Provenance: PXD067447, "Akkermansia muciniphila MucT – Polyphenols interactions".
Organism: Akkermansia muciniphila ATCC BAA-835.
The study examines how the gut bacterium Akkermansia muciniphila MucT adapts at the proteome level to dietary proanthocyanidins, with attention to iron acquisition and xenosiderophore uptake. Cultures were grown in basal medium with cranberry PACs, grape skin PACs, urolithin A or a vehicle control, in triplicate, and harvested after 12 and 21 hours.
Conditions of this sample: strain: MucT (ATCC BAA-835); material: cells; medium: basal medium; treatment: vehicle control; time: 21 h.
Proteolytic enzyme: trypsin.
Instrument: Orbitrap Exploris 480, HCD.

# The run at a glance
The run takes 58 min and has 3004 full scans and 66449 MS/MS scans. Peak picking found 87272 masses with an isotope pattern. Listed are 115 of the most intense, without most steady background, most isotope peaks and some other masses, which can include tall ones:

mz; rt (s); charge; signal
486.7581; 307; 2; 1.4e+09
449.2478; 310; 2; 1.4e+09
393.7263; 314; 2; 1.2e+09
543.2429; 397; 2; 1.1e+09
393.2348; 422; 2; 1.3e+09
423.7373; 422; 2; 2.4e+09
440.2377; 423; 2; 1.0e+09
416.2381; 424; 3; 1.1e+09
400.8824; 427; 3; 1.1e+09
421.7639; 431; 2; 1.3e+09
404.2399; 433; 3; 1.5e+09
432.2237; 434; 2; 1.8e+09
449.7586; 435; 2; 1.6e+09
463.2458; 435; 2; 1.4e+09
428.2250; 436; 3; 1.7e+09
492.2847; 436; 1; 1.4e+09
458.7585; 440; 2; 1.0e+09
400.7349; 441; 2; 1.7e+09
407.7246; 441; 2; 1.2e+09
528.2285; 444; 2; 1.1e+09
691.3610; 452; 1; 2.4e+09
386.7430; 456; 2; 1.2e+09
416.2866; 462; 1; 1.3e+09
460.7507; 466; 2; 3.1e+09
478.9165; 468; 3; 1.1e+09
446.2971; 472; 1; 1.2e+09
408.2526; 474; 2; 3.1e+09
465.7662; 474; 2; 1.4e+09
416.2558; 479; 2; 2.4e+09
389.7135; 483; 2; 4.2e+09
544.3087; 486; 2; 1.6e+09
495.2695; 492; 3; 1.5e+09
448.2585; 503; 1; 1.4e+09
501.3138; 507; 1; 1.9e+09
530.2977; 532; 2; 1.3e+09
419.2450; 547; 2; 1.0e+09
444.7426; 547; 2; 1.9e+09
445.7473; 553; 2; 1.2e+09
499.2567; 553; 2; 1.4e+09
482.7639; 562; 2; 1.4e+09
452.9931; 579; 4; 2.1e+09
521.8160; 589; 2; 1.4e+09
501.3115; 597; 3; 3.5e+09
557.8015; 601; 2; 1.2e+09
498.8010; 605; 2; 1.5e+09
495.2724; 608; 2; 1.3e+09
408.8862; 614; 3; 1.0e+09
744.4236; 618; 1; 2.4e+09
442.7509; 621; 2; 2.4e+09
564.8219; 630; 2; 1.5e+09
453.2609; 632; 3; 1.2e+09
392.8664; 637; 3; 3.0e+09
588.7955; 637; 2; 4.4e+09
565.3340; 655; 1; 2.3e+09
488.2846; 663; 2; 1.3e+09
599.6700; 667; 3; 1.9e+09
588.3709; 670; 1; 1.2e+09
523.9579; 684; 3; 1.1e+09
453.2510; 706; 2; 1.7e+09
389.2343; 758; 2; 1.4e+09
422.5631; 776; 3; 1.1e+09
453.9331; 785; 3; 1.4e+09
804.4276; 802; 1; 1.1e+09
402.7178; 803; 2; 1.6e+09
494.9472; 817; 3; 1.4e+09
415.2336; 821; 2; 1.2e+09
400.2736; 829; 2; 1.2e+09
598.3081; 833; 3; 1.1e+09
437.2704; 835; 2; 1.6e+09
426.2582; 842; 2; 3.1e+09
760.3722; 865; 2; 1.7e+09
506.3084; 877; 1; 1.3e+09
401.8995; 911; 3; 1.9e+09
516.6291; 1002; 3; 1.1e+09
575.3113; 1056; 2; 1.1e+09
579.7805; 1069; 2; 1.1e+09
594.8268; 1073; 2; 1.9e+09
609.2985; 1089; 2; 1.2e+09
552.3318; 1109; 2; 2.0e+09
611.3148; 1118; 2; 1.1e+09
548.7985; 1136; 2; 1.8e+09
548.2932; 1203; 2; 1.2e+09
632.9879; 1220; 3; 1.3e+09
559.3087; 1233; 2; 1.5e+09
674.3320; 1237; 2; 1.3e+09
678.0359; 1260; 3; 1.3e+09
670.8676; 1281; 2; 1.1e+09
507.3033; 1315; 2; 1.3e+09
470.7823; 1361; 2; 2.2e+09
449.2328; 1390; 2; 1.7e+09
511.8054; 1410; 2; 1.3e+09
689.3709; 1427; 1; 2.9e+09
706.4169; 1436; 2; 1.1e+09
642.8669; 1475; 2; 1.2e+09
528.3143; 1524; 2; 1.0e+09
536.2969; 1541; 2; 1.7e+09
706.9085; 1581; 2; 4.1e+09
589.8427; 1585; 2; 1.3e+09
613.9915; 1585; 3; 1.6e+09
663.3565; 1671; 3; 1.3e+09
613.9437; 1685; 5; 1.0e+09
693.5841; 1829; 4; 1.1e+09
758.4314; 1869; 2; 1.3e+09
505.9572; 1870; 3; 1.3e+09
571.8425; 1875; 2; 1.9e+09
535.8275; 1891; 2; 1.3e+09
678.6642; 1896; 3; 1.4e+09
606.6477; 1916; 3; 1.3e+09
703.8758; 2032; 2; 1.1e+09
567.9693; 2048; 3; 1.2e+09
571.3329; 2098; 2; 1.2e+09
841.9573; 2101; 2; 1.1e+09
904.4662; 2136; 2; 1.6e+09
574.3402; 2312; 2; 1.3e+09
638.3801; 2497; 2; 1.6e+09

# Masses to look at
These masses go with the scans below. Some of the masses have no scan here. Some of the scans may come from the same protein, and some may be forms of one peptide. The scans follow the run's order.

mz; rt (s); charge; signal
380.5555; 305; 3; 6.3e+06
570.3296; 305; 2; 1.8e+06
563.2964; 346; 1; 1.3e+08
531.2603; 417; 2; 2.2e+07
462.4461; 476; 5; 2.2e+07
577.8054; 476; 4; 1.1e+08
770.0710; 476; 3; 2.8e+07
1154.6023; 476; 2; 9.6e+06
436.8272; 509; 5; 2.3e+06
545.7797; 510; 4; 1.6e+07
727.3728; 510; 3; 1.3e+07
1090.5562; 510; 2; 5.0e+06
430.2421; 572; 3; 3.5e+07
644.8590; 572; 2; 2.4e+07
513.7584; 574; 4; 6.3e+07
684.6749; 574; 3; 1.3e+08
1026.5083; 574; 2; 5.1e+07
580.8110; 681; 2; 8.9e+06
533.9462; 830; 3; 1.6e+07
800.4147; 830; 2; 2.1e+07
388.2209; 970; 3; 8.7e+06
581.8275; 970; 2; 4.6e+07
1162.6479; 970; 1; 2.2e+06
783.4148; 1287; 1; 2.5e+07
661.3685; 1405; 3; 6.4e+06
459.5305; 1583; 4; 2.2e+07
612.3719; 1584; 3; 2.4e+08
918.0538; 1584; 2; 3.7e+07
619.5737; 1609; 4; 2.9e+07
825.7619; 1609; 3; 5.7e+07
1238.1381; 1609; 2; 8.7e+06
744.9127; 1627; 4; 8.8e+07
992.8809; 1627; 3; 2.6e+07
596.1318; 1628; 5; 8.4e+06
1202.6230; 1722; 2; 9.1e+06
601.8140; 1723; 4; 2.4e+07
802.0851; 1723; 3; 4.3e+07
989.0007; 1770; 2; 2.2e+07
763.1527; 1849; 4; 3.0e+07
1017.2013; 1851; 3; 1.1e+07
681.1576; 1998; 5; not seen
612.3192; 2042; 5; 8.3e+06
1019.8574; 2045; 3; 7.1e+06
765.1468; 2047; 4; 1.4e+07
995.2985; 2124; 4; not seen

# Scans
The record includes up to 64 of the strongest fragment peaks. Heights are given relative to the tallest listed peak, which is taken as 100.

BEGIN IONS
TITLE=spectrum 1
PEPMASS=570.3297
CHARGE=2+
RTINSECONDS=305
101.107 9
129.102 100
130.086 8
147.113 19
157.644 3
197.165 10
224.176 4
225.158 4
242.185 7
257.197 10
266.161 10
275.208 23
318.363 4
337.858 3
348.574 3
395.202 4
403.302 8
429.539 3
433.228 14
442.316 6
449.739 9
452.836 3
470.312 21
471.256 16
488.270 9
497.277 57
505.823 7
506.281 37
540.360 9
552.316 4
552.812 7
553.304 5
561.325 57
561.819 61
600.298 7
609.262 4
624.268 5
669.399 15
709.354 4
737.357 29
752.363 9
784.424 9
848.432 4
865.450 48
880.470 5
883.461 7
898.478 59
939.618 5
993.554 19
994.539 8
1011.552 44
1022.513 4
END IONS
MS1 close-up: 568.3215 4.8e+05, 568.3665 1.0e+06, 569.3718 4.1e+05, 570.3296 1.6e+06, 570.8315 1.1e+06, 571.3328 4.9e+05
Proposed peptides:
#1 KINDEHKKK (0.99)
Source protein: DNA-directed RNA polymerase subunit beta (rpoB, B2UQY2)
Assigned peaks: 101.11 a1; 129.10 y1-H2O; 130.09 y1-NH3; 147.11 y1; 224.18 b2-H2O; 225.16 b2-NH3; 242.19 b2; 257.20 y2-H2O; 266.16 int HK; 275.21 y2; 395.20 int EHK; 403.30 y3; 433.23 b7^2; 449.74 y7^2; 471.26 b4; 488.27 b8-H2O^2; 497.28 b8^2; 506.28 y8^2; 540.36 y4; 561.33 prec-H2O^2; 561.82 prec-NH3^2; 600.30 b5; 669.40 y5; 737.36 b6; 784.42 y6; 848.43 b7-NH3; 865.45 b7; 880.47 y7-H2O; 898.48 y7; 993.55 b8; 994.54 y8-NH3; 1011.55 y8

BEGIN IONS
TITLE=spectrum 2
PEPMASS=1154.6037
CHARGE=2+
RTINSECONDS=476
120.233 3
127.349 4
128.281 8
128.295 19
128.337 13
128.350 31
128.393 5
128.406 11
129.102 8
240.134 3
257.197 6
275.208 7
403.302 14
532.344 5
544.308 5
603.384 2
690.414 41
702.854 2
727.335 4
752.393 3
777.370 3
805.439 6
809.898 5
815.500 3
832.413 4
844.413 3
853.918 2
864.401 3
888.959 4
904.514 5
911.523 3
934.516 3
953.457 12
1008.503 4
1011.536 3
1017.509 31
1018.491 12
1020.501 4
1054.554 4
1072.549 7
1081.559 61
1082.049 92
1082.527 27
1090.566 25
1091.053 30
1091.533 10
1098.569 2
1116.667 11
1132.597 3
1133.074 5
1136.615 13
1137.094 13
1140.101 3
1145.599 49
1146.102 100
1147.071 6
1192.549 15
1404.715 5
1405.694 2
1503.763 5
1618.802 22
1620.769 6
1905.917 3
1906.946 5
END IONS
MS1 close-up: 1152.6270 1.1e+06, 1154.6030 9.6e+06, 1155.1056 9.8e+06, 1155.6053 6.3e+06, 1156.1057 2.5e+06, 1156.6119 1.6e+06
Proposed peptides:
#1 ISSTGSGHHRGDLVVDSAEKKK (0.99)
Source protein: DNA-directed RNA polymerase subunit beta (rpoB, B2UQY2)
Assigned peaks: 129.10 y1-H2O; 257.20 y2-H2O; 275.21 y2; 403.30 y3; 532.34 y4; 603.38 y5; 690.41 y6; 702.85 b14^2; 727.34 b8; 752.39 b15^2; 805.44 y7; 809.90 b16^2; 844.41 b17-H2O^2; 864.40 b9; 904.51 y8; 953.46 b19^2; 1008.50 b20-H2O^2; 1017.51 b20^2; 1020.50 b10; 1054.55 y20^2; 1072.55 b21-H2O^2; 1081.56 b21^2; 1116.67 y10; 1145.60 prec-H2O^2; 1146.10 prec-NH3^2; 1192.55 b12; 1404.72 b14; 1503.76 b15; 1618.80 b16; 1905.92 b19

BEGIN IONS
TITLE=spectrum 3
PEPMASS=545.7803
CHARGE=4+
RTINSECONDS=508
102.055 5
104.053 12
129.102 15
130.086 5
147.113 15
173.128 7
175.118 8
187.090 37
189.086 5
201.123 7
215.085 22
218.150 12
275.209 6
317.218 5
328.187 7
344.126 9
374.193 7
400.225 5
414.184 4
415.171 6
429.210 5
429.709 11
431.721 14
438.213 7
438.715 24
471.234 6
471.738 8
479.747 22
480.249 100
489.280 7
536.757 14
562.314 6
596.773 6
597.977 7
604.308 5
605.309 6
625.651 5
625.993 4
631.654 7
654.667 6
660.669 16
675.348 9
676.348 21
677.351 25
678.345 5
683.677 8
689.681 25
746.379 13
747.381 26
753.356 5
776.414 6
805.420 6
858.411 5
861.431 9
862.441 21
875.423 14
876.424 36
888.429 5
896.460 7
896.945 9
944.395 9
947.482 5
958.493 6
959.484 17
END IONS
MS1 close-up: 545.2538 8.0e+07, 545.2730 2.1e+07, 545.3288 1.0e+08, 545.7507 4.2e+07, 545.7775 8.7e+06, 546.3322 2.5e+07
Against scan 2, this peptide measures about 128.10 Da lighter. Shared peaks include scan 2's y2. Moved by the same mass: that scan's y6 to 562.31 (y5 here), y7 to 677.35 (y6 here), y8 to 776.41 (y7 here).
Proposed peptides:
#1 ISSTGSGHHRGDLVVDSAEKK (0.99)
Source protein: DNA-directed RNA polymerase subunit beta (rpoB, B2UQY2)
Assigned peaks: 102.06 immonium E; 129.10 y1-H2O; 130.09 y1-NH3; 147.11 y1; 173.13 a2; 201.12 b2; 275.21 y2; 562.31 y5; 596.77 b12^2; 597.98 y17^3; 631.65 y18^3; 660.67 y19^3; 677.35 y6; 689.68 y20^3; 776.41 y7; 896.46 y17^2

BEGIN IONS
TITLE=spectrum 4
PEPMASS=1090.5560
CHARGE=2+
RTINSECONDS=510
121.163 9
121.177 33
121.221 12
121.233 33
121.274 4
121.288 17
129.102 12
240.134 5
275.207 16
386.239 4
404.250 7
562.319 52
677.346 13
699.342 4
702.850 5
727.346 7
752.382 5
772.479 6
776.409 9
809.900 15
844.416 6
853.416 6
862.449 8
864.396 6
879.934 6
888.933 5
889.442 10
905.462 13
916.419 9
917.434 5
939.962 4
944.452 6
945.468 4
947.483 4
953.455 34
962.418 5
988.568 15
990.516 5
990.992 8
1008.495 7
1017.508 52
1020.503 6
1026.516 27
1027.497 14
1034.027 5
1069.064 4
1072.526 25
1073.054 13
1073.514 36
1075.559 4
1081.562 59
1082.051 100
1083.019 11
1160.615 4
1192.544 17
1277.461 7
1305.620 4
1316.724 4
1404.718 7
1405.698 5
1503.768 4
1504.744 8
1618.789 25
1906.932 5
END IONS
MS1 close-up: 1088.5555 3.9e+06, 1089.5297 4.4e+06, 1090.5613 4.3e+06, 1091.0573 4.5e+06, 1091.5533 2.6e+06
The same neutral mass as scan 3, in a different charge state and at about the same time. Shared peaks include that scan's y2, y5, y6 and y7.
Proposed peptides:
#1 ISSTGSGHHRGDLVVDSAEKK (0.99)
Source protein: DNA-directed RNA polymerase subunit beta (rpoB, B2UQY2)
Assigned peaks: 129.10 y1-H2O; 275.21 y2; 386.24 y3-H2O; 404.25 y3; 562.32 y5; 677.35 y6; 702.85 b14^2; 752.38 b15^2; 776.41 y7; 809.90 b16^2; 844.42 b17-H2O^2; 853.42 b17^2; 864.40 b9; 879.93 b18-H2O^2; 888.93 b18^2; 889.44 b18^2 isotope; 944.45 b19-H2O^2; 953.46 b19^2; 988.57 y9; 1008.50 b20-H2O^2; 1017.51 b20^2; 1020.50 b10; 1081.56 prec-H2O^2; 1082.05 prec-NH3^2; 1160.62 y11; 1192.54 b12; 1305.62 b13; 1316.72 y12; 1503.77 b15; 1618.79 b16

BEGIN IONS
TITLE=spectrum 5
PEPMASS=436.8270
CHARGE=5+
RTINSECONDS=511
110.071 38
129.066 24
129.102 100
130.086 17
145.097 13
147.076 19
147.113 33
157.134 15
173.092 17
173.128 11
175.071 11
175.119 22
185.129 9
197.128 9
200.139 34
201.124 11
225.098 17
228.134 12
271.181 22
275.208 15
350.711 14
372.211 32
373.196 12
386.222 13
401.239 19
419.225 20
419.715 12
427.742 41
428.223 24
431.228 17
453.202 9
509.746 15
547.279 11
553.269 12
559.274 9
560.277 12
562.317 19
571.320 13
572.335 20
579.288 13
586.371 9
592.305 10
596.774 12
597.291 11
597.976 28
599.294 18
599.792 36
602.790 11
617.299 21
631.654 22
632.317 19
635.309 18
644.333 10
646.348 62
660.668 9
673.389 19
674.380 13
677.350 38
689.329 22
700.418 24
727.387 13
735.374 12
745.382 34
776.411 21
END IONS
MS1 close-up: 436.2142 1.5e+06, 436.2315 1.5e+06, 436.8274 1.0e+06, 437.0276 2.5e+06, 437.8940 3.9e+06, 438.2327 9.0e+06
The same neutral mass as scan 4, in a different charge state and at about the same time. Recurring here: scan 4's y2, y5, y6 and y7.
Proposed peptides:
#1 ISSTGSGHHRGDLVVDSAEKK (0.99)
Source protein: DNA-directed RNA polymerase subunit beta (rpoB, B2UQY2)
Assigned peaks: 110.07 immonium H; 129.10 y1-H2O; 130.09 y1-NH3; 147.11 y1; 173.13 a2; 201.12 b2; 275.21 y2; 431.23 int HHR; 562.32 y5; 596.77 b12^2; 597.98 y17^3; 631.65 y18^3; 660.67 y19^3; 677.35 y6; 727.39 y13^2; 776.41 y7

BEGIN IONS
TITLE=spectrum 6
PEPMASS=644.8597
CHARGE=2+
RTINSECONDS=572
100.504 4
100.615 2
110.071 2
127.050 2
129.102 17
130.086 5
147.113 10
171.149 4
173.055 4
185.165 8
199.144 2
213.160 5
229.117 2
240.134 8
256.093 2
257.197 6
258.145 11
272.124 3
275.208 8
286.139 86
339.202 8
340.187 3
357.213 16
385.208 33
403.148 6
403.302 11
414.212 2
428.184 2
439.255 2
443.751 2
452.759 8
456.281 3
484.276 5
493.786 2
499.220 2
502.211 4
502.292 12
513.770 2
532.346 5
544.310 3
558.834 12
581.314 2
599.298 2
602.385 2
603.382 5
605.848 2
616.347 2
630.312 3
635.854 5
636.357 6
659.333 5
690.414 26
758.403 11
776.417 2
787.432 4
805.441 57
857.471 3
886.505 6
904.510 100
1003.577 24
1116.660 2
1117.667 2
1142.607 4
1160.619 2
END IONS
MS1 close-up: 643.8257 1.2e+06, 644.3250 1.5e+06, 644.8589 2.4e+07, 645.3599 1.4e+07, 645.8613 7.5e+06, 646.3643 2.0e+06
Against scan 2, this peptide measures about 1019.49 Da lighter. Recurring here: scan 2's y2, y3, y4, y5, y6, y7, y8 and y10. Shifted by that mass: that scan's b12 to 173.06 (b2 here), b15 to 484.28 (b5 here).
Proposed peptides:
#1 GDLVVDSAEKKK (0.99)
Source protein: DNA-directed RNA polymerase subunit beta (rpoB, B2UQY2)
Assigned peaks: 129.10 y1-H2O; 130.09 y1-NH3; 147.11 y1; 171.15 int VV-CO; 173.06 b2; 185.17 int LV-CO; 199.14 int VV; 213.16 int LV; 229.12 int DL; 257.20 y2-H2O; 258.15 a3; 275.21 y2; 286.14 b3; 357.21 a4; 385.21 b4; 403.15 int DSAE; 403.30 y3; 443.75 y8-H2O^2; 452.76 y8^2; 456.28 a5; 484.28 b5; 502.29 y9^2; 532.35 y4; 558.83 y10^2; 599.30 b6; 603.38 y5; 616.35 y11^2; 635.85 prec-H2O^2; 636.36 prec-H2O^2 isotope; 690.41 y6; 787.43 y7-H2O; 805.44 y7; 886.51 y8-H2O; 904.51 y8; 1003.58 y9; 1116.66 y10; 1117.67 y10 isotope; 1142.61 b11

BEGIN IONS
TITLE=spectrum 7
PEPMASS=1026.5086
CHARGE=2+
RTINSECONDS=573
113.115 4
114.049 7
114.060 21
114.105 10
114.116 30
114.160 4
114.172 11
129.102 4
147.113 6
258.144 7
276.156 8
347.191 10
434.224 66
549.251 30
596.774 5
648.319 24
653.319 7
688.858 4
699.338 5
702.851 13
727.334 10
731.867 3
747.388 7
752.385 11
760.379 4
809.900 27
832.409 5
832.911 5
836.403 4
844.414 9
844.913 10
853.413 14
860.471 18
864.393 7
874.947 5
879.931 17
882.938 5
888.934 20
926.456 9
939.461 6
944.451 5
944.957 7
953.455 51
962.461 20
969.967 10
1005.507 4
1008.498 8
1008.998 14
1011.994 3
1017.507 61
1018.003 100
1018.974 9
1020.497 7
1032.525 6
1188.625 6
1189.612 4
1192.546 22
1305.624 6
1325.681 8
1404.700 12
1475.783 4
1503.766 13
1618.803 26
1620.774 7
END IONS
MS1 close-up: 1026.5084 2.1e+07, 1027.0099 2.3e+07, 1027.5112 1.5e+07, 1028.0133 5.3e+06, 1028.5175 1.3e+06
Compared with scan 3, this peptide measures about 128.09 Da lighter. The peaks in common include scan 3's b12^2 and y1. Shifted by that mass, divided by the ion's charge: scan 3's y5 to 434.22 (y4 here), y6 to 549.25 (y5 here), y7 to 648.32 (y6 here), y17^2 to 832.41 (y16^2 here).
Proposed peptides:
#1 ISSTGSGHHRGDLVVDSAEK (0.99)
Source protein: DNA-directed RNA polymerase subunit beta (rpoB, B2UQY2)
Assigned peaks: 129.10 y1-H2O; 147.11 y1; 258.14 y2-H2O; 276.16 y2; 347.19 y3; 434.22 y4; 549.25 y5; 596.77 b12^2; 648.32 y6; 653.32 b13^2; 699.34 a8; 702.85 b14^2; 727.33 b8; 731.87 y13^2; 747.39 y7; 752.39 b15^2; 760.38 y14^2; 809.90 b16^2; 832.41 y16^2; 832.91 y16^2 isotope; 836.40 a9; 844.41 b17-H2O^2; 844.91 b17-H2O^2 isotope; 853.41 b17^2; 860.47 y8; 864.39 b9; 879.93 b18-H2O^2; 882.94 y17^2; 888.93 b18^2; 926.46 y18^2; 944.45 b19-H2O^2; 944.96 b19-H2O^2 isotope; 953.46 b19^2; 969.97 y19^2; 1017.51 prec-H2O^2; 1018.00 prec-NH3^2; 1020.50 b10; 1032.53 y10; 1188.63 y11; 1192.55 b12; 1305.62 b13; 1325.68 y12; 1404.70 b14; 1503.77 b15; 1618.80 b16

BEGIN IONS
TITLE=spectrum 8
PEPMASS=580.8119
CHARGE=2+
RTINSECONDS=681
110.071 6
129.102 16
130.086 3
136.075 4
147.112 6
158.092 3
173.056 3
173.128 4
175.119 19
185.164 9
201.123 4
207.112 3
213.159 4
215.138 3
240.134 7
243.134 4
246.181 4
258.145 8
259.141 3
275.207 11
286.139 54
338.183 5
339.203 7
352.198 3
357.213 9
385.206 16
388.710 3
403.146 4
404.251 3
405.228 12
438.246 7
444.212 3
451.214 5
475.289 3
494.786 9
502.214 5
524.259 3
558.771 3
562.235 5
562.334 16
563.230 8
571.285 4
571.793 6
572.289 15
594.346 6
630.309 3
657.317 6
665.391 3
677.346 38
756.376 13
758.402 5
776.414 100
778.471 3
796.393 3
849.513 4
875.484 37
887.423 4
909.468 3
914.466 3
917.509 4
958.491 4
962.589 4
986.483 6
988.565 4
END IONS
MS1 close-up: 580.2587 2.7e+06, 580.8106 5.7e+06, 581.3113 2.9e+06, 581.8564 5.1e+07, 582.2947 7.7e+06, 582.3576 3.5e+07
Against scan 6, this peptide measures about 128.10 Da lighter. Recurring here: scan 6's b2, b3, b4, y1 and y2. Moved by the same mass, divided by the ion's charge: that scan's y4 to 404.25 (y3 here), y5 to 475.29 (y4 here), y7 to 677.35 (y6 here), y8 to 776.41 (y7 here), y8^2 to 388.71 (y7^2 here).
Proposed peptides:
#1 GDLVVDSAEKK (0.99)
Source protein: DNA-directed RNA polymerase subunit beta (rpoB, B2UQY2)
Assigned peaks: 129.10 y1-H2O; 130.09 y1-NH3; 147.11 y1; 173.06 b2; 185.16 int LV-CO; 213.16 int LV; 258.15 a3; 275.21 y2; 286.14 b3; 357.21 a4; 385.21 b4; 388.71 y7^2; 403.15 int DSAE; 404.25 y3; 438.25 y8^2; 475.29 y4; 494.79 y9^2; 677.35 y6; 758.40 y7-H2O; 776.41 y7; 875.48 y8; 988.57 y9
Probable co-eluting peptide: YAIRHDMVR (2+, m/z 580.80): 175.12 y1; 405.23 y3; 657.32 y5; 756.38 b6; 887.42 b7; 986.48 b8

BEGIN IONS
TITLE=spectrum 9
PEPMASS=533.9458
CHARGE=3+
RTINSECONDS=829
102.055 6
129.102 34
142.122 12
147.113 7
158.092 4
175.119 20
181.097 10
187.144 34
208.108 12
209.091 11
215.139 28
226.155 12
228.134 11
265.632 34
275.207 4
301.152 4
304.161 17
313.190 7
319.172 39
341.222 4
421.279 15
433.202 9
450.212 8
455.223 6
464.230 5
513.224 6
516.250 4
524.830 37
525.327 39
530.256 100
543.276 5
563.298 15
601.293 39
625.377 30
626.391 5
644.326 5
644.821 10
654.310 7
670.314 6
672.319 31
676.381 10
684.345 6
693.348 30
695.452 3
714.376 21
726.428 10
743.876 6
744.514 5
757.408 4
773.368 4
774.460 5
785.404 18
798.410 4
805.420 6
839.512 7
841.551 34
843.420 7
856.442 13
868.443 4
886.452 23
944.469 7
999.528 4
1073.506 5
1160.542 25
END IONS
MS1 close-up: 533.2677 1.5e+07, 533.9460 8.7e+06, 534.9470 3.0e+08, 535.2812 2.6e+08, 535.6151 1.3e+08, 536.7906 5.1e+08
Proposed peptides:
#1 ITPKSETELAPEER (0.99)
Source protein: DNA-directed RNA polymerase subunit beta (rpoB, B2UQY2)
Assigned peaks: 102.06 immonium E; 158.09 y1-NH3; 175.12 y1; 187.14 a2; 215.14 b2; 226.16 int PK; 265.63 y4^2; 301.15 y5^2; 304.16 y2; 433.20 y3; 530.26 y4; 543.28 int PKSET; 601.29 y5; 644.82 y11^2; 672.32 int PKSETE; 684.35 y12-H2O^2; 693.35 y12^2; 714.38 y6; 743.88 y13^2; 757.41 b7; 843.42 y7; 868.44 b8-H2O; 886.45 b8; 944.47 y8; 999.53 b9; 1073.51 y9; 1160.54 y10

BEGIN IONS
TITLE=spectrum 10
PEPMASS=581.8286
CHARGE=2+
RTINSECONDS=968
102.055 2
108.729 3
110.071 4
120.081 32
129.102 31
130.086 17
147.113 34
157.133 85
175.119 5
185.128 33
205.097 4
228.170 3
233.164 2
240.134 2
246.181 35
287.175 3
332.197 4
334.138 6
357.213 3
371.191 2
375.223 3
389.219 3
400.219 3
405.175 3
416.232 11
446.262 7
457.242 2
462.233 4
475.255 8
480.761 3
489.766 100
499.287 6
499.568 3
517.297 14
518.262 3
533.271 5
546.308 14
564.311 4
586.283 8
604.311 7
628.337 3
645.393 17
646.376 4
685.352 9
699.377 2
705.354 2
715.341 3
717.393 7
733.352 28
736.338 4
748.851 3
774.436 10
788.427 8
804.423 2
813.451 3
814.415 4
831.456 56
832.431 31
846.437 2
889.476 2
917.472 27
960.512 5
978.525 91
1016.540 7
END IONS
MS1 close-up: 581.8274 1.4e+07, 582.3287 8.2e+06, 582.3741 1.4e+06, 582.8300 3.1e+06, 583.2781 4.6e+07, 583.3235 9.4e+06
Proposed peptides:
#1 AIFGEKAAEVK (0.99)
Source protein: DNA-directed RNA polymerase subunit beta (rpoB, B2UQY2)
Assigned peaks: 102.06 immonium E; 120.08 immonium F; 129.10 y1-H2O; 130.09 y1-NH3; 147.11 y1; 157.13 a2; 185.13 b2; 205.10 int FG; 228.17 y2-H2O; 246.18 y2; 332.20 b3; 334.14 int FGE; 357.21 y3-H2O; 371.19 int AAEV; 375.22 y3; 389.22 b4; 400.22 int EKAA; 416.23 y8^2; 446.26 y4; 462.23 int FGEK; 480.76 y9-H2O^2; 489.77 y9^2; 499.29 y5-H2O; 517.30 y5; 518.26 b5; 546.31 y10^2; 645.39 y6; 699.38 b7-H2O; 717.39 b7; 774.44 y7; 788.43 b8; 813.45 y8-H2O; 831.46 y8; 889.48 a9; 917.47 b9; 960.51 y9-H2O; 978.53 y9; 1016.54 b10

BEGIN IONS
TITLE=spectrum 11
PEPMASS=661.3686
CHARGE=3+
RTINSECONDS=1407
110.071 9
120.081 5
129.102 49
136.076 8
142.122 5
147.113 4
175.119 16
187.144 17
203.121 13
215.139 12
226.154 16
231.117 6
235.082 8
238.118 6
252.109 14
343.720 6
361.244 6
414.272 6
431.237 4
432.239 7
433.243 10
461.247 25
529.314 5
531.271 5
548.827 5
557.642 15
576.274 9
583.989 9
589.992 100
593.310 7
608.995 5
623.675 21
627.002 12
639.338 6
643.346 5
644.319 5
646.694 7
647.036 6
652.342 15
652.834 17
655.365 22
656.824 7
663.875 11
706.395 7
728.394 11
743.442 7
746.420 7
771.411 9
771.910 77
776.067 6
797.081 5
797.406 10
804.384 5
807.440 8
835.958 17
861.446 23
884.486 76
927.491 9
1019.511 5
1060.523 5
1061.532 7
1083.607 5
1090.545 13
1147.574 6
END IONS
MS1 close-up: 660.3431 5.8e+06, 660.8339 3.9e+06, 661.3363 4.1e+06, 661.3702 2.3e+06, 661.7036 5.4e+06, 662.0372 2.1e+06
Relative to scan 9, the neutral mass is about 382.27 Da heavier. Shared peaks include scan 9's b2 and y1. Shifted by that mass, divided by the ion's charge: that scan's y11^2 to 835.96 (y14^2 here), y12^2 to 884.49 (y15^2 here).
Proposed peptides:
#1 ITPKSETELAPEERLLR (0.99)
Source protein: DNA-directed RNA polymerase subunit beta (rpoB, B2UQY2)
Assigned peaks: 175.12 y1; 187.14 a2; 215.14 b2; 343.72 y5^2; 548.83 y9^2; 557.64 y14^3; 589.99 y15^3; 623.68 y16^3; 639.34 b6-NH3; 655.37 prec-H2O^3; 663.88 y11^2; 728.39 y12^2; 771.91 y13^2; 835.96 y14^2; 884.49 y15^2
Probable co-eluting peptide: LTFRLDDSAQR (2+, m/z 661.35): 461.25 y4; 576.27 y5; 746.42 b6; 804.38 y7; 861.45 b7; 1019.51 b9; 1147.57 b10

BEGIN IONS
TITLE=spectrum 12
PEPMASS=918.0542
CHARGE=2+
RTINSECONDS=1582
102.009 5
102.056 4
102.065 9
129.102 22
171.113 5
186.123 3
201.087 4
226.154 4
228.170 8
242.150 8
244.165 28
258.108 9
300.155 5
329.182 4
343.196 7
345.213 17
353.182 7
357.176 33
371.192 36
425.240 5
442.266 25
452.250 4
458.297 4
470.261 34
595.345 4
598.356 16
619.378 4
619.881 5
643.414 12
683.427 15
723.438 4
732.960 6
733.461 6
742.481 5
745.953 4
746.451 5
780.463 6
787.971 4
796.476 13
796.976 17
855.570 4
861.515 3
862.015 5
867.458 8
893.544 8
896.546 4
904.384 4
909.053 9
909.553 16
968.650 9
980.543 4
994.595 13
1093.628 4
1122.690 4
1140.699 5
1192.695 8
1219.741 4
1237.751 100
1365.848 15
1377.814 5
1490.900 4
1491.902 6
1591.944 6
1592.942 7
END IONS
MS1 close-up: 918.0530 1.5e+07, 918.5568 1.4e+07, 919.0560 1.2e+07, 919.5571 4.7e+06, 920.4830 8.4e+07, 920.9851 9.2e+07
Proposed peptides:
#1 IGAEVKPGDILVGKITPK (0.99)
Source protein: DNA-directed RNA polymerase subunit beta (rpoB, B2UQY2)
Assigned peaks: 102.06 immonium E; 129.10 y1-H2O; 171.11 b2; 186.12 int GK; 201.09 int AE; 226.15 y2-H2O; 228.17 int VK; 242.15 b3; 244.17 y2; 258.11 int GAE; 300.16 int AEV; 343.20 a4; 345.21 y3; 353.18 b4-H2O; 357.18 int GAEV; 371.19 b4; 442.27 a5; 452.25 b5-H2O; 458.30 y4; 470.26 b5; 595.35 int PGDILV; 598.36 b6; 619.38 y12^2; 619.88 y12^2 isotope; 643.41 y6; 683.43 y13^2; 732.96 y14^2; 733.46 y14^2 isotope; 742.48 y7; 745.95 b15^2; 746.45 b15^2 isotope; 796.48 b16^2; 796.98 b16^2 isotope; 855.57 y8; 861.52 y17^2; 862.02 y17^2 isotope; 867.46 b9; 909.05 prec-H2O^2; 909.55 prec-H2O^2 isotope; 968.65 y9; 980.54 b10; 1093.63 b11; 1122.69 y11-H2O; 1140.70 y11; 1192.70 b12; 1219.74 y12-H2O; 1237.75 y12; 1365.85 y13; 1377.81 b14; 1490.90 b15; 1491.90 b15 isotope; 1591.94 b16; 1592.94 b16 isotope

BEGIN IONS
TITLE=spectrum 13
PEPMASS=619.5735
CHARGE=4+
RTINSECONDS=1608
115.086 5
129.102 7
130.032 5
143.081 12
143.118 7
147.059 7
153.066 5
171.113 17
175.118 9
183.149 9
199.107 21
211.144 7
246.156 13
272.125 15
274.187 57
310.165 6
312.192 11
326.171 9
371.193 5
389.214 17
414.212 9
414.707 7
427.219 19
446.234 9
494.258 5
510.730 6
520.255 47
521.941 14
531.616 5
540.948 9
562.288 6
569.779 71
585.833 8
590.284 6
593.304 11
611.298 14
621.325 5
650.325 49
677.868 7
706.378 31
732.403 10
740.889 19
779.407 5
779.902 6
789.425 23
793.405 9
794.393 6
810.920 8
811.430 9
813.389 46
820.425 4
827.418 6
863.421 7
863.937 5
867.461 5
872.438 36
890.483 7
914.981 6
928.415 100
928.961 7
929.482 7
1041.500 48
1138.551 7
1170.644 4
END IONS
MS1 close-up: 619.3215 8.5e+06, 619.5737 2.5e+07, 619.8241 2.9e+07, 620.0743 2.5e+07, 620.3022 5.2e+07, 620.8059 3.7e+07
Proposed peptides:
#1 AAEVKDTSLRVPSGC[Propionamide]TGIVMDVR (0.90)
Source protein: DNA-directed RNA polymerase subunit beta (rpoB, B2UQY2)
Assigned peaks: 115.09 a2; 143.08 b2; 175.12 y1; 272.13 b3; 274.19 y2; 310.17 y5^2; 371.19 b4; 389.21 y3; 520.26 y4; 585.83 b11^2; 621.33 y17^3; 677.87 b13^2; 706.38 b14^2; 732.40 y6; 789.43 y7; 793.41 b15^2; 863.42 b17-H2O^2; 872.44 b17^2; 890.48 y8; 1170.64 b11

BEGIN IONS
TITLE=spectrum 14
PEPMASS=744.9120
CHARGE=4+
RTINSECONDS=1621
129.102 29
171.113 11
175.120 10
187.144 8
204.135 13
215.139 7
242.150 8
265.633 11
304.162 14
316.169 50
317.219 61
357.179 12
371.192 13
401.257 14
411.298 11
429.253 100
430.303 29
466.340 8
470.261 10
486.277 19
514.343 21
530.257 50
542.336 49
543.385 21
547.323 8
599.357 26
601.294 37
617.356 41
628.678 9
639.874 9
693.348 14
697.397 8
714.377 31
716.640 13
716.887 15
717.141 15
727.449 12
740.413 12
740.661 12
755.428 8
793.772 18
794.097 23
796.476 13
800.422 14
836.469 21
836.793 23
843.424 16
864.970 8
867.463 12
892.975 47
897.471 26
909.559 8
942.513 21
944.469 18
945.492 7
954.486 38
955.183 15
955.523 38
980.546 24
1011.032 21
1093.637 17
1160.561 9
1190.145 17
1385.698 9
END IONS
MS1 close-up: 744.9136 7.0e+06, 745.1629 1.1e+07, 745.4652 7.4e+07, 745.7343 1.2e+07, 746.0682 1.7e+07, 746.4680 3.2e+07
Relative to scan 12, the neutral mass is about 1141.53 Da heavier. Recurring here: that scan's b2, b3, b4, b5, b9, b10, b11 and b16^2. Moved by the same mass, divided by the ion's charge: scan 12's y2 to 1385.70 (y12 here), y12^2 to 1190.15 (y22^2 here).
Proposed peptides:
#1 IGAEVKPGDILVGKITPKSETELAPEER (0.99)
Source protein: DNA-directed RNA polymerase subunit beta (rpoB, B2UQY2)
Assigned peaks: 171.11 b2; 175.12 y1; 242.15 b3; 265.63 y4^2; 304.16 y2; 357.18 int GAEV; 371.19 b4; 470.26 b5; 530.26 y4; 547.32 b11^2; 601.29 y5; 628.68 y17^3; 693.35 y12^2; 714.38 y6; 716.64 y27^4; 716.89 y27^4 isotope; 717.14 y27^4 2nd isotope; 740.41 prec-H2O^4; 740.66 prec-NH3^4; 793.77 y22^3; 796.48 b16^2; 800.42 y14^2; 836.47 y23^3; 843.42 y7; 867.46 b9; 892.98 y16^2; 942.51 y17^2; 944.47 y8; 955.18 y27^3; 955.52 y27^3 isotope; 980.55 b10; 1093.64 b11; 1160.56 y10; 1190.15 y22^2; 1385.70 y12

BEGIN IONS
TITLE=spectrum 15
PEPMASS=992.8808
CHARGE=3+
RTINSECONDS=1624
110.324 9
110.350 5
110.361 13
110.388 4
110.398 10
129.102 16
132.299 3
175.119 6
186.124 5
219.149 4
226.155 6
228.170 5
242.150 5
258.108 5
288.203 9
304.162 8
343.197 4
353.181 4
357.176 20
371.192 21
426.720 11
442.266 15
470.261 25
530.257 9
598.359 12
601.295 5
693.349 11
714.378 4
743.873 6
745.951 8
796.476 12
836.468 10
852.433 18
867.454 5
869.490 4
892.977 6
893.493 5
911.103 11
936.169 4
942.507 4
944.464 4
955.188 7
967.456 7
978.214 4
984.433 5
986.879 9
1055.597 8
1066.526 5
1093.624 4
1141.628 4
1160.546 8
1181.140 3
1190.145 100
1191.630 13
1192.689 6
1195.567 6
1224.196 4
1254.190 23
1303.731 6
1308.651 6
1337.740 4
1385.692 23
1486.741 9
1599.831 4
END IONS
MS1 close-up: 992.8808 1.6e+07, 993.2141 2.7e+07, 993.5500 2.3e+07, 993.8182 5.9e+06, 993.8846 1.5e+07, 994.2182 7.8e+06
Same neutral mass as scan 14, in a different charge state and at about the same time. The peaks in common include that scan's y8, y10, y12, y12^2, y16^2, y17^2, y22^2 and y27^3.
Proposed peptides:
#1 IGAEVKPGDILVGKITPKSETELAPEER (0.99)
Source protein: DNA-directed RNA polymerase subunit beta (rpoB, B2UQY2)
Assigned peaks: 175.12 y1; 186.12 int GK; 226.16 int KP; 228.17 int VK; 242.15 b3; 258.11 int GAE; 304.16 y2; 343.20 a4; 353.18 b4-H2O; 357.18 int GAEV; 371.19 b4; 442.27 a5; 470.26 b5; 530.26 y4; 598.36 b6; 601.30 y5; 693.35 y12^2; 714.38 y6; 743.87 y13^2; 745.95 b15^2; 796.48 b16^2; 867.45 b9; 892.98 y16^2; 942.51 y17^2; 944.46 y8; 955.19 y27^3; 986.88 prec-H2O^3; 1055.60 y19^2; 1093.62 b11; 1160.55 y10; 1181.14 y22-H2O^2; 1190.15 y22^2; 1192.69 b12; 1224.20 b24^2; 1254.19 y23^2; 1303.73 y24^2; 1385.69 y12; 1486.74 y13; 1599.83 y14
Probable co-eluting peptide: FVPKGGPDGGDGGDGGSVILEVDPHTNDLR (3+, m/z 993.15): 288.20 y2; 852.43 y7; 967.46 y8; 1066.53 y9; 1195.57 y10; 1308.65 y11

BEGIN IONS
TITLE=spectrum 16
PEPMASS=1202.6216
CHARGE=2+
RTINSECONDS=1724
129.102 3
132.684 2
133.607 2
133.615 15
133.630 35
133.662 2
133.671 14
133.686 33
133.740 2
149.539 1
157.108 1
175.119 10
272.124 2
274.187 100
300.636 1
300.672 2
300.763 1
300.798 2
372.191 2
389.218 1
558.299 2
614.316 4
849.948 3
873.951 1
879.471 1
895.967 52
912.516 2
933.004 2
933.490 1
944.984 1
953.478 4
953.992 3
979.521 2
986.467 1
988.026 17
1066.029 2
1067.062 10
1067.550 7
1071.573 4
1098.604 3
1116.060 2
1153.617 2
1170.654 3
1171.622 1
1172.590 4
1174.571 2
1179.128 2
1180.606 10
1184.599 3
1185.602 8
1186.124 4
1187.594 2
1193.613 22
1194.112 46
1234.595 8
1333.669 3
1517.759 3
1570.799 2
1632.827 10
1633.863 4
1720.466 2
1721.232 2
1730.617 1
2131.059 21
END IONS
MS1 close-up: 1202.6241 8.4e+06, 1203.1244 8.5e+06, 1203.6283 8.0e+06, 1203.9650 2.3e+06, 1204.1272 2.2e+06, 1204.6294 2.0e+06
Against scan 13, the neutral mass is about 71.04 Da lighter. Shared peaks include scan 13's b3, b11, y1, y2 and y3.
Proposed peptides:
#1 AAEVKDTSLRVPSGCTGIVMDVR (0.90)
Source protein: DNA-directed RNA polymerase subunit beta (rpoB, B2UQY2)
Assigned peaks: 157.11 y1-H2O; 175.12 y1; 272.12 b3; 274.19 y2; 372.19 y3-NH3; 389.22 y3; 614.32 b6; 895.97 y17^2; 953.48 y18^2; 1066.03 b21^2; 1067.06 y20^2; 1071.57 b10; 1153.62 b11-NH3; 1170.65 b11; 1193.61 prec-H2O^2; 1194.11 prec-NH3^2; 1234.60 y12; 1333.67 y13; 2131.06 b21

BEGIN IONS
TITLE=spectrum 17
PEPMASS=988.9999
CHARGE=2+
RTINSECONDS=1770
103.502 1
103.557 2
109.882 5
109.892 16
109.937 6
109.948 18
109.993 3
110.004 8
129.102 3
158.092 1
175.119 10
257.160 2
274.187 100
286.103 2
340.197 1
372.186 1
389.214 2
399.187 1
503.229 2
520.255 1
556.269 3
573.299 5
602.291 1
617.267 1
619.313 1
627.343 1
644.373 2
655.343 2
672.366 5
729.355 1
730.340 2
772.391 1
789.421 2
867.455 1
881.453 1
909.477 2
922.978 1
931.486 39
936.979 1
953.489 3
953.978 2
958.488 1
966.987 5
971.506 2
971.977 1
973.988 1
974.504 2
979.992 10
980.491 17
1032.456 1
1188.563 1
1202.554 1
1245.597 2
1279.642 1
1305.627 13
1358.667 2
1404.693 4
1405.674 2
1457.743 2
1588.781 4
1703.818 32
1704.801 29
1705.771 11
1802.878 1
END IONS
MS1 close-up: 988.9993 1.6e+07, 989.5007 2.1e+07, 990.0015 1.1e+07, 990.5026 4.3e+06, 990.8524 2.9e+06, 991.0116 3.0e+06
Compared with scan 13, the neutral mass is about 498.28 Da lighter. Shared peaks include that scan's y1, y2, y3, y4 and y7. Shifted by that mass: scan 13's b11 to 672.37 (b6 here).
Proposed peptides:
#1 DTSLRVPSGC[Propionamide]TGIVMDVR (0.60)
#2 other (0.40)
Source protein: DNA-directed RNA polymerase subunit beta (rpoB, B2UQY2), if the peptide is right
Assigned peaks: 158.09 y1-NH3; 175.12 y1; 257.16 y2-NH3; 274.19 y2; 286.10 b3-H2O; 372.19 y3-NH3; 389.21 y3; 399.19 b4-H2O; 503.23 y4-NH3; 520.26 y4; 556.27 b5-NH3; 573.30 b5; 602.29 y5-NH3; 644.37 a6; 655.34 b6-NH3; 672.37 b6; 789.42 y7; 922.98 y17-NH3^2; 931.49 y17^2; 979.99 prec-H2O^2; 980.49 prec-NH3^2; 1188.56 b11; 1245.60 b12; 1305.63 y12; 1358.67 b13; 1404.69 y13; 1457.74 b14; 1588.78 b15; 1703.82 b16; 1802.88 b17

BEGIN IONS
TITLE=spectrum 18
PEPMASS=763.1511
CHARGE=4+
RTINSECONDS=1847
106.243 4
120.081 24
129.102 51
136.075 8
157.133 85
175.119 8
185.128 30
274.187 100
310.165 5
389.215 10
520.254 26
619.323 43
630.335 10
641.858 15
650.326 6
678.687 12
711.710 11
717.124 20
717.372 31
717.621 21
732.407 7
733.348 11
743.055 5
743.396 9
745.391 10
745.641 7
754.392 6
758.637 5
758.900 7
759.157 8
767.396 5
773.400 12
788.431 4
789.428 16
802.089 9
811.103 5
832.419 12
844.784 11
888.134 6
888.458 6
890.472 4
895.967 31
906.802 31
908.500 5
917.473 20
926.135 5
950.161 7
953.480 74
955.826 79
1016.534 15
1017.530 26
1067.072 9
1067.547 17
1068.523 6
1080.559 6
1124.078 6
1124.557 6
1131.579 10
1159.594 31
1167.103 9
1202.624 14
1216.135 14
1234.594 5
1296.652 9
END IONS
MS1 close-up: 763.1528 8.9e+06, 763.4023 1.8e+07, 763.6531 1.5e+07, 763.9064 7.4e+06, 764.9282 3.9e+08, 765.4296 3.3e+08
Against scan 16, the neutral mass is about 645.35 Da heavier. Recurring here: that scan's y1, y2, y12, y17^2 and y18^2. Shifted by that mass: scan 16's b3 to 917.47 (b9 here).
Proposed peptides:
#1 AIFGEKAAEVKDTSLRVPSGCTGIVMDVR (0.99)
Source protein: DNA-directed RNA polymerase subunit beta (rpoB, B2UQY2)
Assigned peaks: 120.08 immonium F; 157.13 a2; 175.12 y1; 185.13 b2; 274.19 y2; 310.17 y5^2; 389.22 b4; 520.25 y4; 619.32 y5; 630.34 b12^2; 678.69 y19^3; 711.71 y20^3; 717.12 y27^4; 717.37 y27^4 isotope; 717.62 y27^4 2nd isotope; 732.41 y6; 745.39 y14^2; 754.39 b22^3; 758.90 prec-NH3^4; 759.16 prec-NH3^4 isotope; 773.40 b23^3; 788.43 b8; 789.43 y7; 802.09 y23^3; 844.78 y24^3; 890.47 y8; 895.97 y17^2; 906.80 y26^3; 908.50 b17^2; 917.47 b9; 926.14 b27^3; 953.48 y18^2; 955.83 y27^3; 1016.53 b10; 1017.53 y19^2; 1080.56 b21^2; 1131.58 y21^2; 1159.59 b23^2; 1167.10 y22^2; 1202.62 y23^2; 1216.14 b24^2; 1234.59 y12

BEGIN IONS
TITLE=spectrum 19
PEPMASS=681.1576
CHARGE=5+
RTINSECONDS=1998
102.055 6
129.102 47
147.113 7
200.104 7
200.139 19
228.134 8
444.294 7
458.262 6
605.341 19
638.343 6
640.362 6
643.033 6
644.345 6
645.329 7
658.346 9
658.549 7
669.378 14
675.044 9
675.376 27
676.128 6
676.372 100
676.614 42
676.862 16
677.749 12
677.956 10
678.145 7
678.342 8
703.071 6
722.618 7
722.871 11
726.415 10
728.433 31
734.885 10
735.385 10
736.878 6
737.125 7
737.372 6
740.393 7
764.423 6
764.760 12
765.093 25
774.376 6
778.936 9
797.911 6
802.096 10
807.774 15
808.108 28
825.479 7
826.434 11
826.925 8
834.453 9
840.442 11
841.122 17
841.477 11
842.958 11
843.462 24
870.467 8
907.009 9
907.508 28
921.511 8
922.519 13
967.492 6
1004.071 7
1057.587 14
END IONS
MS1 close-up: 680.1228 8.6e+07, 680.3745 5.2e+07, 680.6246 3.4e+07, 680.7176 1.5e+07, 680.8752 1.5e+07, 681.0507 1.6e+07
Proposed peptides:
#1 DTKLGPEEITRDIPNAGDEALKNLDHDGVIR (0.90)
Source protein: DNA-directed RNA polymerase subunit beta (rpoB, B2UQY2)
Assigned peaks: 102.06 immonium E; 444.29 y4; 458.26 b4; 640.36 y11^2; 645.33 y18^3; 677.75 prec-NH3^5; 677.96 prec-NH3^5 isotope; 678.34 b12^2; 734.89 b13^2; 735.39 b13^2 isotope; 740.39 y13^2; 797.91 y14^2; 826.43 y15^2; 840.44 b15^2; 967.49 y18^2

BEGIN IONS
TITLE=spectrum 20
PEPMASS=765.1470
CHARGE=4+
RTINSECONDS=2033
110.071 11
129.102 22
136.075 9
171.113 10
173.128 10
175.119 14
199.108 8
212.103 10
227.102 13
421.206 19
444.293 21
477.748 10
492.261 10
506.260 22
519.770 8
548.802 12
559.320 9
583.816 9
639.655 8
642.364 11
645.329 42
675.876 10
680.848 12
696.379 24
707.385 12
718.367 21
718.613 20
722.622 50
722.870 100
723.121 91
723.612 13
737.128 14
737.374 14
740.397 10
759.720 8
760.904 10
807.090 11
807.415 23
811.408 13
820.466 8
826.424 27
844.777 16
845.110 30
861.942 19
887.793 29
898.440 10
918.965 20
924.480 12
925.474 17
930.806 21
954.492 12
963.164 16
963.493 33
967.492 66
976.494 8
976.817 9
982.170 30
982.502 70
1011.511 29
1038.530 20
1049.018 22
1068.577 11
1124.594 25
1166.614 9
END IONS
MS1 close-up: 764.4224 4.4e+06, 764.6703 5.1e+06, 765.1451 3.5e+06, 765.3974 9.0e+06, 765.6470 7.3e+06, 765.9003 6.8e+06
Against scan 19, the neutral mass is about 344.19 Da lighter. Shared peaks include scan 19's y4, y15^2, y18^2 and y18^3.
Proposed peptides:
#1 LGPEEITRDIPNAGDEALKNLDHDGVIR (0.99)
Source protein: DNA-directed RNA polymerase subunit beta (rpoB, B2UQY2)
Assigned peaks: 110.07 immonium H; 171.11 b2; 175.12 y1; 199.11 int PE-CO; 212.10 int PN; 227.10 int PE; 444.29 y4; 506.26 b9^2; 519.77 y9^2; 559.32 y5; 583.82 y10^2; 645.33 y18^3; 675.88 y12^2; 696.38 y6; 722.62 y26^4; 722.87 y26^4 isotope; 723.12 y26^4 2nd isotope; 807.09 y22^3; 811.41 y7; 826.42 y15^2; 844.78 y23^3; 845.11 y23^3 isotope; 861.94 y16^2; 887.79 y24^3; 918.97 y17^2; 930.81 y25^3; 963.16 y26^3; 963.49 y26^3 isotope; 967.49 y18^2; 982.17 y27^3; 982.50 y27^3 isotope; 1011.51 b9; 1038.53 y9; 1124.59 b10

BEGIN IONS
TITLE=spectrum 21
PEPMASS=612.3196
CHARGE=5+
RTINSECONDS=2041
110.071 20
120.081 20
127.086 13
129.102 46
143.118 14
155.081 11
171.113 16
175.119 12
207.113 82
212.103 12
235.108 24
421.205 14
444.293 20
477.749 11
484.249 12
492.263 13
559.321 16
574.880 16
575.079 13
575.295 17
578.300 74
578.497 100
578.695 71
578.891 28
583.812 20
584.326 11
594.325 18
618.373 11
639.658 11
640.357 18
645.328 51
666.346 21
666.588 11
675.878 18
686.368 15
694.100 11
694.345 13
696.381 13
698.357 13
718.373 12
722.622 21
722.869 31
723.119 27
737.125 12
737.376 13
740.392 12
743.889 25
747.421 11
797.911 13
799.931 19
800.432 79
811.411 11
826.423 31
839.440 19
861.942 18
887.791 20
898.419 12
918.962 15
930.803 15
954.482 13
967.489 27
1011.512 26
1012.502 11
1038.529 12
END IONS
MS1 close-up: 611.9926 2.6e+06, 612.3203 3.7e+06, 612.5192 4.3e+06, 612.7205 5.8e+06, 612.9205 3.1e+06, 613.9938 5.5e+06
Same neutral mass as scan 20, in a different charge state and at about the same time. Shared peaks include scan 20's y12^2, y15^2, y16^2, y17^2, y18^2, y18^3, y24^3 and y25^3.
Proposed peptides:
#1 LGPEEITRDIPNAGDEALKNLDHDGVIR (0.99)
Source protein: DNA-directed RNA polymerase subunit beta (rpoB, B2UQY2)
Assigned peaks: 110.07 immonium H; 143.12 a2; 171.11 b2; 175.12 y1; 444.29 y4; 559.32 y5; 578.30 y26^5; 578.50 y26^5 isotope; 578.70 y26^5 2nd isotope; 578.89 y26^5 3rd isotope; 583.81 y10^2; 640.36 y11^2; 645.33 y18^3; 675.88 y12^2; 696.38 y6; 797.91 y14^2; 811.41 y7; 826.42 y15^2; 861.94 y16^2; 887.79 y24^3; 918.96 y17^2; 930.80 y25^3; 967.49 y18^2; 1011.51 b9; 1038.53 y9

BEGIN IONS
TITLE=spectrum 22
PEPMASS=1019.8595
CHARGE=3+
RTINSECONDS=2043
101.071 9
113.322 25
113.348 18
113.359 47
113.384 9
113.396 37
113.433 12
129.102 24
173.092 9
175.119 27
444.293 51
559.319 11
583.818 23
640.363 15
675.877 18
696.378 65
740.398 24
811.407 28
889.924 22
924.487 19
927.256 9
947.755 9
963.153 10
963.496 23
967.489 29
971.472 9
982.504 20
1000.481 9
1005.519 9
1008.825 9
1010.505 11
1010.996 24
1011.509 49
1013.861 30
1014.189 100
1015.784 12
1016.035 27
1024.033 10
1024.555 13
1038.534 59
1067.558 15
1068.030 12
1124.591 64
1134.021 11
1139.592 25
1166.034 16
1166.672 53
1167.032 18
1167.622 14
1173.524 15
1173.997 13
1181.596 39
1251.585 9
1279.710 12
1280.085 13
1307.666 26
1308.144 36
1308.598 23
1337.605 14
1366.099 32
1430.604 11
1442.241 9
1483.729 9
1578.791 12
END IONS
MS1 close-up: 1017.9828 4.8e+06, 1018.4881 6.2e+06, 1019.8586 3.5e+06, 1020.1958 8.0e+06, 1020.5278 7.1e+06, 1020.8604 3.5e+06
The same neutral mass as scan 20, at another charge and at about the same time. The peaks in common include that scan's y5, y6, y7, y9, y10^2, y12^2, y18^2 and y26^3.
Proposed peptides:
#1 LGPEEITRDIPNAGDEALKNLDHDGVIR (0.90)
Source protein: DNA-directed RNA polymerase subunit beta (rpoB, B2UQY2)
Assigned peaks: 175.12 y1; 444.29 y4; 559.32 y5; 583.82 y10^2; 640.36 y11^2; 675.88 y12^2; 696.38 y6; 740.40 y13^2; 811.41 y7; 889.92 b17^2; 924.49 y8; 963.15 y26^3; 963.50 y26^3 isotope; 967.49 y18^2; 1011.51 b9; 1013.86 prec-H2O^3; 1014.19 prec-NH3^3; 1024.03 y19^2; 1038.53 y9; 1124.59 b10; 1181.60 b22^2; 1279.71 y11; 1442.24 b27^2; 1578.79 b15

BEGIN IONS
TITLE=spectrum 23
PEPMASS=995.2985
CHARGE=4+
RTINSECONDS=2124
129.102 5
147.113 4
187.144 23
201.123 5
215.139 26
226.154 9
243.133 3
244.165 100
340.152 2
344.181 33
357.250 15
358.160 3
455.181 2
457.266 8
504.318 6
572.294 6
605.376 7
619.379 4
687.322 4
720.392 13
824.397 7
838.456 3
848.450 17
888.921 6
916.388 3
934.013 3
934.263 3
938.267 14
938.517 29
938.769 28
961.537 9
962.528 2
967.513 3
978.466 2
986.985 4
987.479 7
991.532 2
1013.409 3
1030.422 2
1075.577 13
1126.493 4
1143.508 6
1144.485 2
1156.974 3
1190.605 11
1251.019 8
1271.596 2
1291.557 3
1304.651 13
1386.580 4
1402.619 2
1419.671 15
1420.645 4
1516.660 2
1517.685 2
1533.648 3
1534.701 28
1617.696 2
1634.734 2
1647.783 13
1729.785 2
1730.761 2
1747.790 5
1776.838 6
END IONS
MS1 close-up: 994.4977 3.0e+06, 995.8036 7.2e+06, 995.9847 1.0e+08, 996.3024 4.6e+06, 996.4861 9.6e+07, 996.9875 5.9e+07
Proposed peptides:
#1 DIPNAGDEALKNLDHDGVIRIGAEVKPGDILVGKITPK (0.60)
#2 other (0.40)
Source protein: DNA-directed RNA polymerase subunit beta (rpoB, B2UQY2), if the peptide is right
Assigned peaks: 129.10 y1-H2O; 147.11 y1; 201.12 a2; 215.14 y6^3; 226.15 y2-H2O; 244.17 y2; 619.38 y12^2; 938.27 y36^4; 938.52 y36^4 isotope; 938.77 y36^4 2nd isotope; 978.47 b10-H2O
Probable co-eluting peptide: TLELDDNDNLQDTFIPK (2+, m/z 995.98): 344.18 b3; 357.25 y3; 457.27 b4; 504.32 y4; 572.29 b5; 687.32 b6; 720.39 y6; 848.45 y7; 916.39 b8; 961.54 y8; 1075.58 y9; 1190.61 y10; 1304.65 y11; 1419.67 y12; 1534.70 y13; 1647.78 y14; 1776.84 y15

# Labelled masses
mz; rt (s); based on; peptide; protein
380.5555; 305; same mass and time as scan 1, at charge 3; KINDEHKKK; rpoB
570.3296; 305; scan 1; KINDEHKKK; rpoB
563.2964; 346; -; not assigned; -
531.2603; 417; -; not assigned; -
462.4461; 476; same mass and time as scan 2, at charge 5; ISSTGSGHHRGDLVVDSAEKKK; rpoB
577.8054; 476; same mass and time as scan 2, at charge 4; ISSTGSGHHRGDLVVDSAEKKK; rpoB
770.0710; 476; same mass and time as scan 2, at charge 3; ISSTGSGHHRGDLVVDSAEKKK; rpoB
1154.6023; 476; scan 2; ISSTGSGHHRGDLVVDSAEKKK; rpoB
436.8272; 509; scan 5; ISSTGSGHHRGDLVVDSAEKK; rpoB
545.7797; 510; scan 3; ISSTGSGHHRGDLVVDSAEKK; rpoB
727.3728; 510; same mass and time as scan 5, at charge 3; ISSTGSGHHRGDLVVDSAEKK; rpoB
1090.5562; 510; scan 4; ISSTGSGHHRGDLVVDSAEKK; rpoB
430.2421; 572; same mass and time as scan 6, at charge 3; GDLVVDSAEKKK; rpoB
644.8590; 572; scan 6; GDLVVDSAEKKK; rpoB
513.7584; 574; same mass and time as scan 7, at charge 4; ISSTGSGHHRGDLVVDSAEK; rpoB
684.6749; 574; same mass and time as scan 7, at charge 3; ISSTGSGHHRGDLVVDSAEK; rpoB
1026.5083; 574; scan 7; ISSTGSGHHRGDLVVDSAEK; rpoB
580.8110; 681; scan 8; GDLVVDSAEKK; rpoB
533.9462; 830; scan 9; ITPKSETELAPEER; rpoB
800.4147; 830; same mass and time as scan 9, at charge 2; ITPKSETELAPEER; rpoB
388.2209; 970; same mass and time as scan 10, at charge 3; AIFGEKAAEVK; rpoB
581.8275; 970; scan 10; AIFGEKAAEVK; rpoB
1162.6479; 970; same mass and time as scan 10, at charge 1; AIFGEKAAEVK; rpoB
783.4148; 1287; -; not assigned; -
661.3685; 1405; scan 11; ITPKSETELAPEERLLR; rpoB
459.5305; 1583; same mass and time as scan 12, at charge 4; IGAEVKPGDILVGKITPK; rpoB
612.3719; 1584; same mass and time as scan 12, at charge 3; IGAEVKPGDILVGKITPK; rpoB
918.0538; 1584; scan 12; IGAEVKPGDILVGKITPK; rpoB
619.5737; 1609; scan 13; AAEVKDTSLRVPSGC[Propionamide]TGIVMDVR; rpoB
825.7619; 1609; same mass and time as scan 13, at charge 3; AAEVKDTSLRVPSGC[Propionamide]TGIVMDVR; rpoB
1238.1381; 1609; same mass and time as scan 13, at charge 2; AAEVKDTSLRVPSGC[Propionamide]TGIVMDVR; rpoB
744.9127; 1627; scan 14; IGAEVKPGDILVGKITPKSETELAPEER; rpoB
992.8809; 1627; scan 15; IGAEVKPGDILVGKITPKSETELAPEER; rpoB
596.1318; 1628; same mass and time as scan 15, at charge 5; IGAEVKPGDILVGKITPKSETELAPEER; rpoB
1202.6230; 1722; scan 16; AAEVKDTSLRVPSGCTGIVMDVR; rpoB
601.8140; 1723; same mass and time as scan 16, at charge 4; AAEVKDTSLRVPSGCTGIVMDVR; rpoB
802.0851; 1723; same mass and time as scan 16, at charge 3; AAEVKDTSLRVPSGCTGIVMDVR; rpoB
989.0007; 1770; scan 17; DTSLRVPSGC[Propionamide]TGIVMDVR (uncertain); rpoB, if the peptide is right
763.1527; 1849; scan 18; AIFGEKAAEVKDTSLRVPSGCTGIVMDVR; rpoB
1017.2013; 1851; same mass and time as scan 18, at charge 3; AIFGEKAAEVKDTSLRVPSGCTGIVMDVR; rpoB
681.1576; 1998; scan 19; DTKLGPEEITRDIPNAGDEALKNLDHDGVIR; rpoB
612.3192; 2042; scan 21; LGPEEITRDIPNAGDEALKNLDHDGVIR; rpoB
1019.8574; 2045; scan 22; LGPEEITRDIPNAGDEALKNLDHDGVIR; rpoB
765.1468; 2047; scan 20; LGPEEITRDIPNAGDEALKNLDHDGVIR; rpoB
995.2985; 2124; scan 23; DIPNAGDEALKNLDHDGVIRIGAEVKPGDILVGKITPK (uncertain); rpoB, if the peptide is right

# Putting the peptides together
- Scans 1, 2, 3, 4, 5, 6, 7, 8, 9, 10, 11, 12, 13, 14, 15, 16, 18, 19, 20, 21 and 22: 15 peptides of DNA-directed RNA polymerase subunit beta (rpoB, B2UQY2). These scans cover residues 790-902 and 906-914 of its 1312 residues. Scans 17 and 23 may belong here too.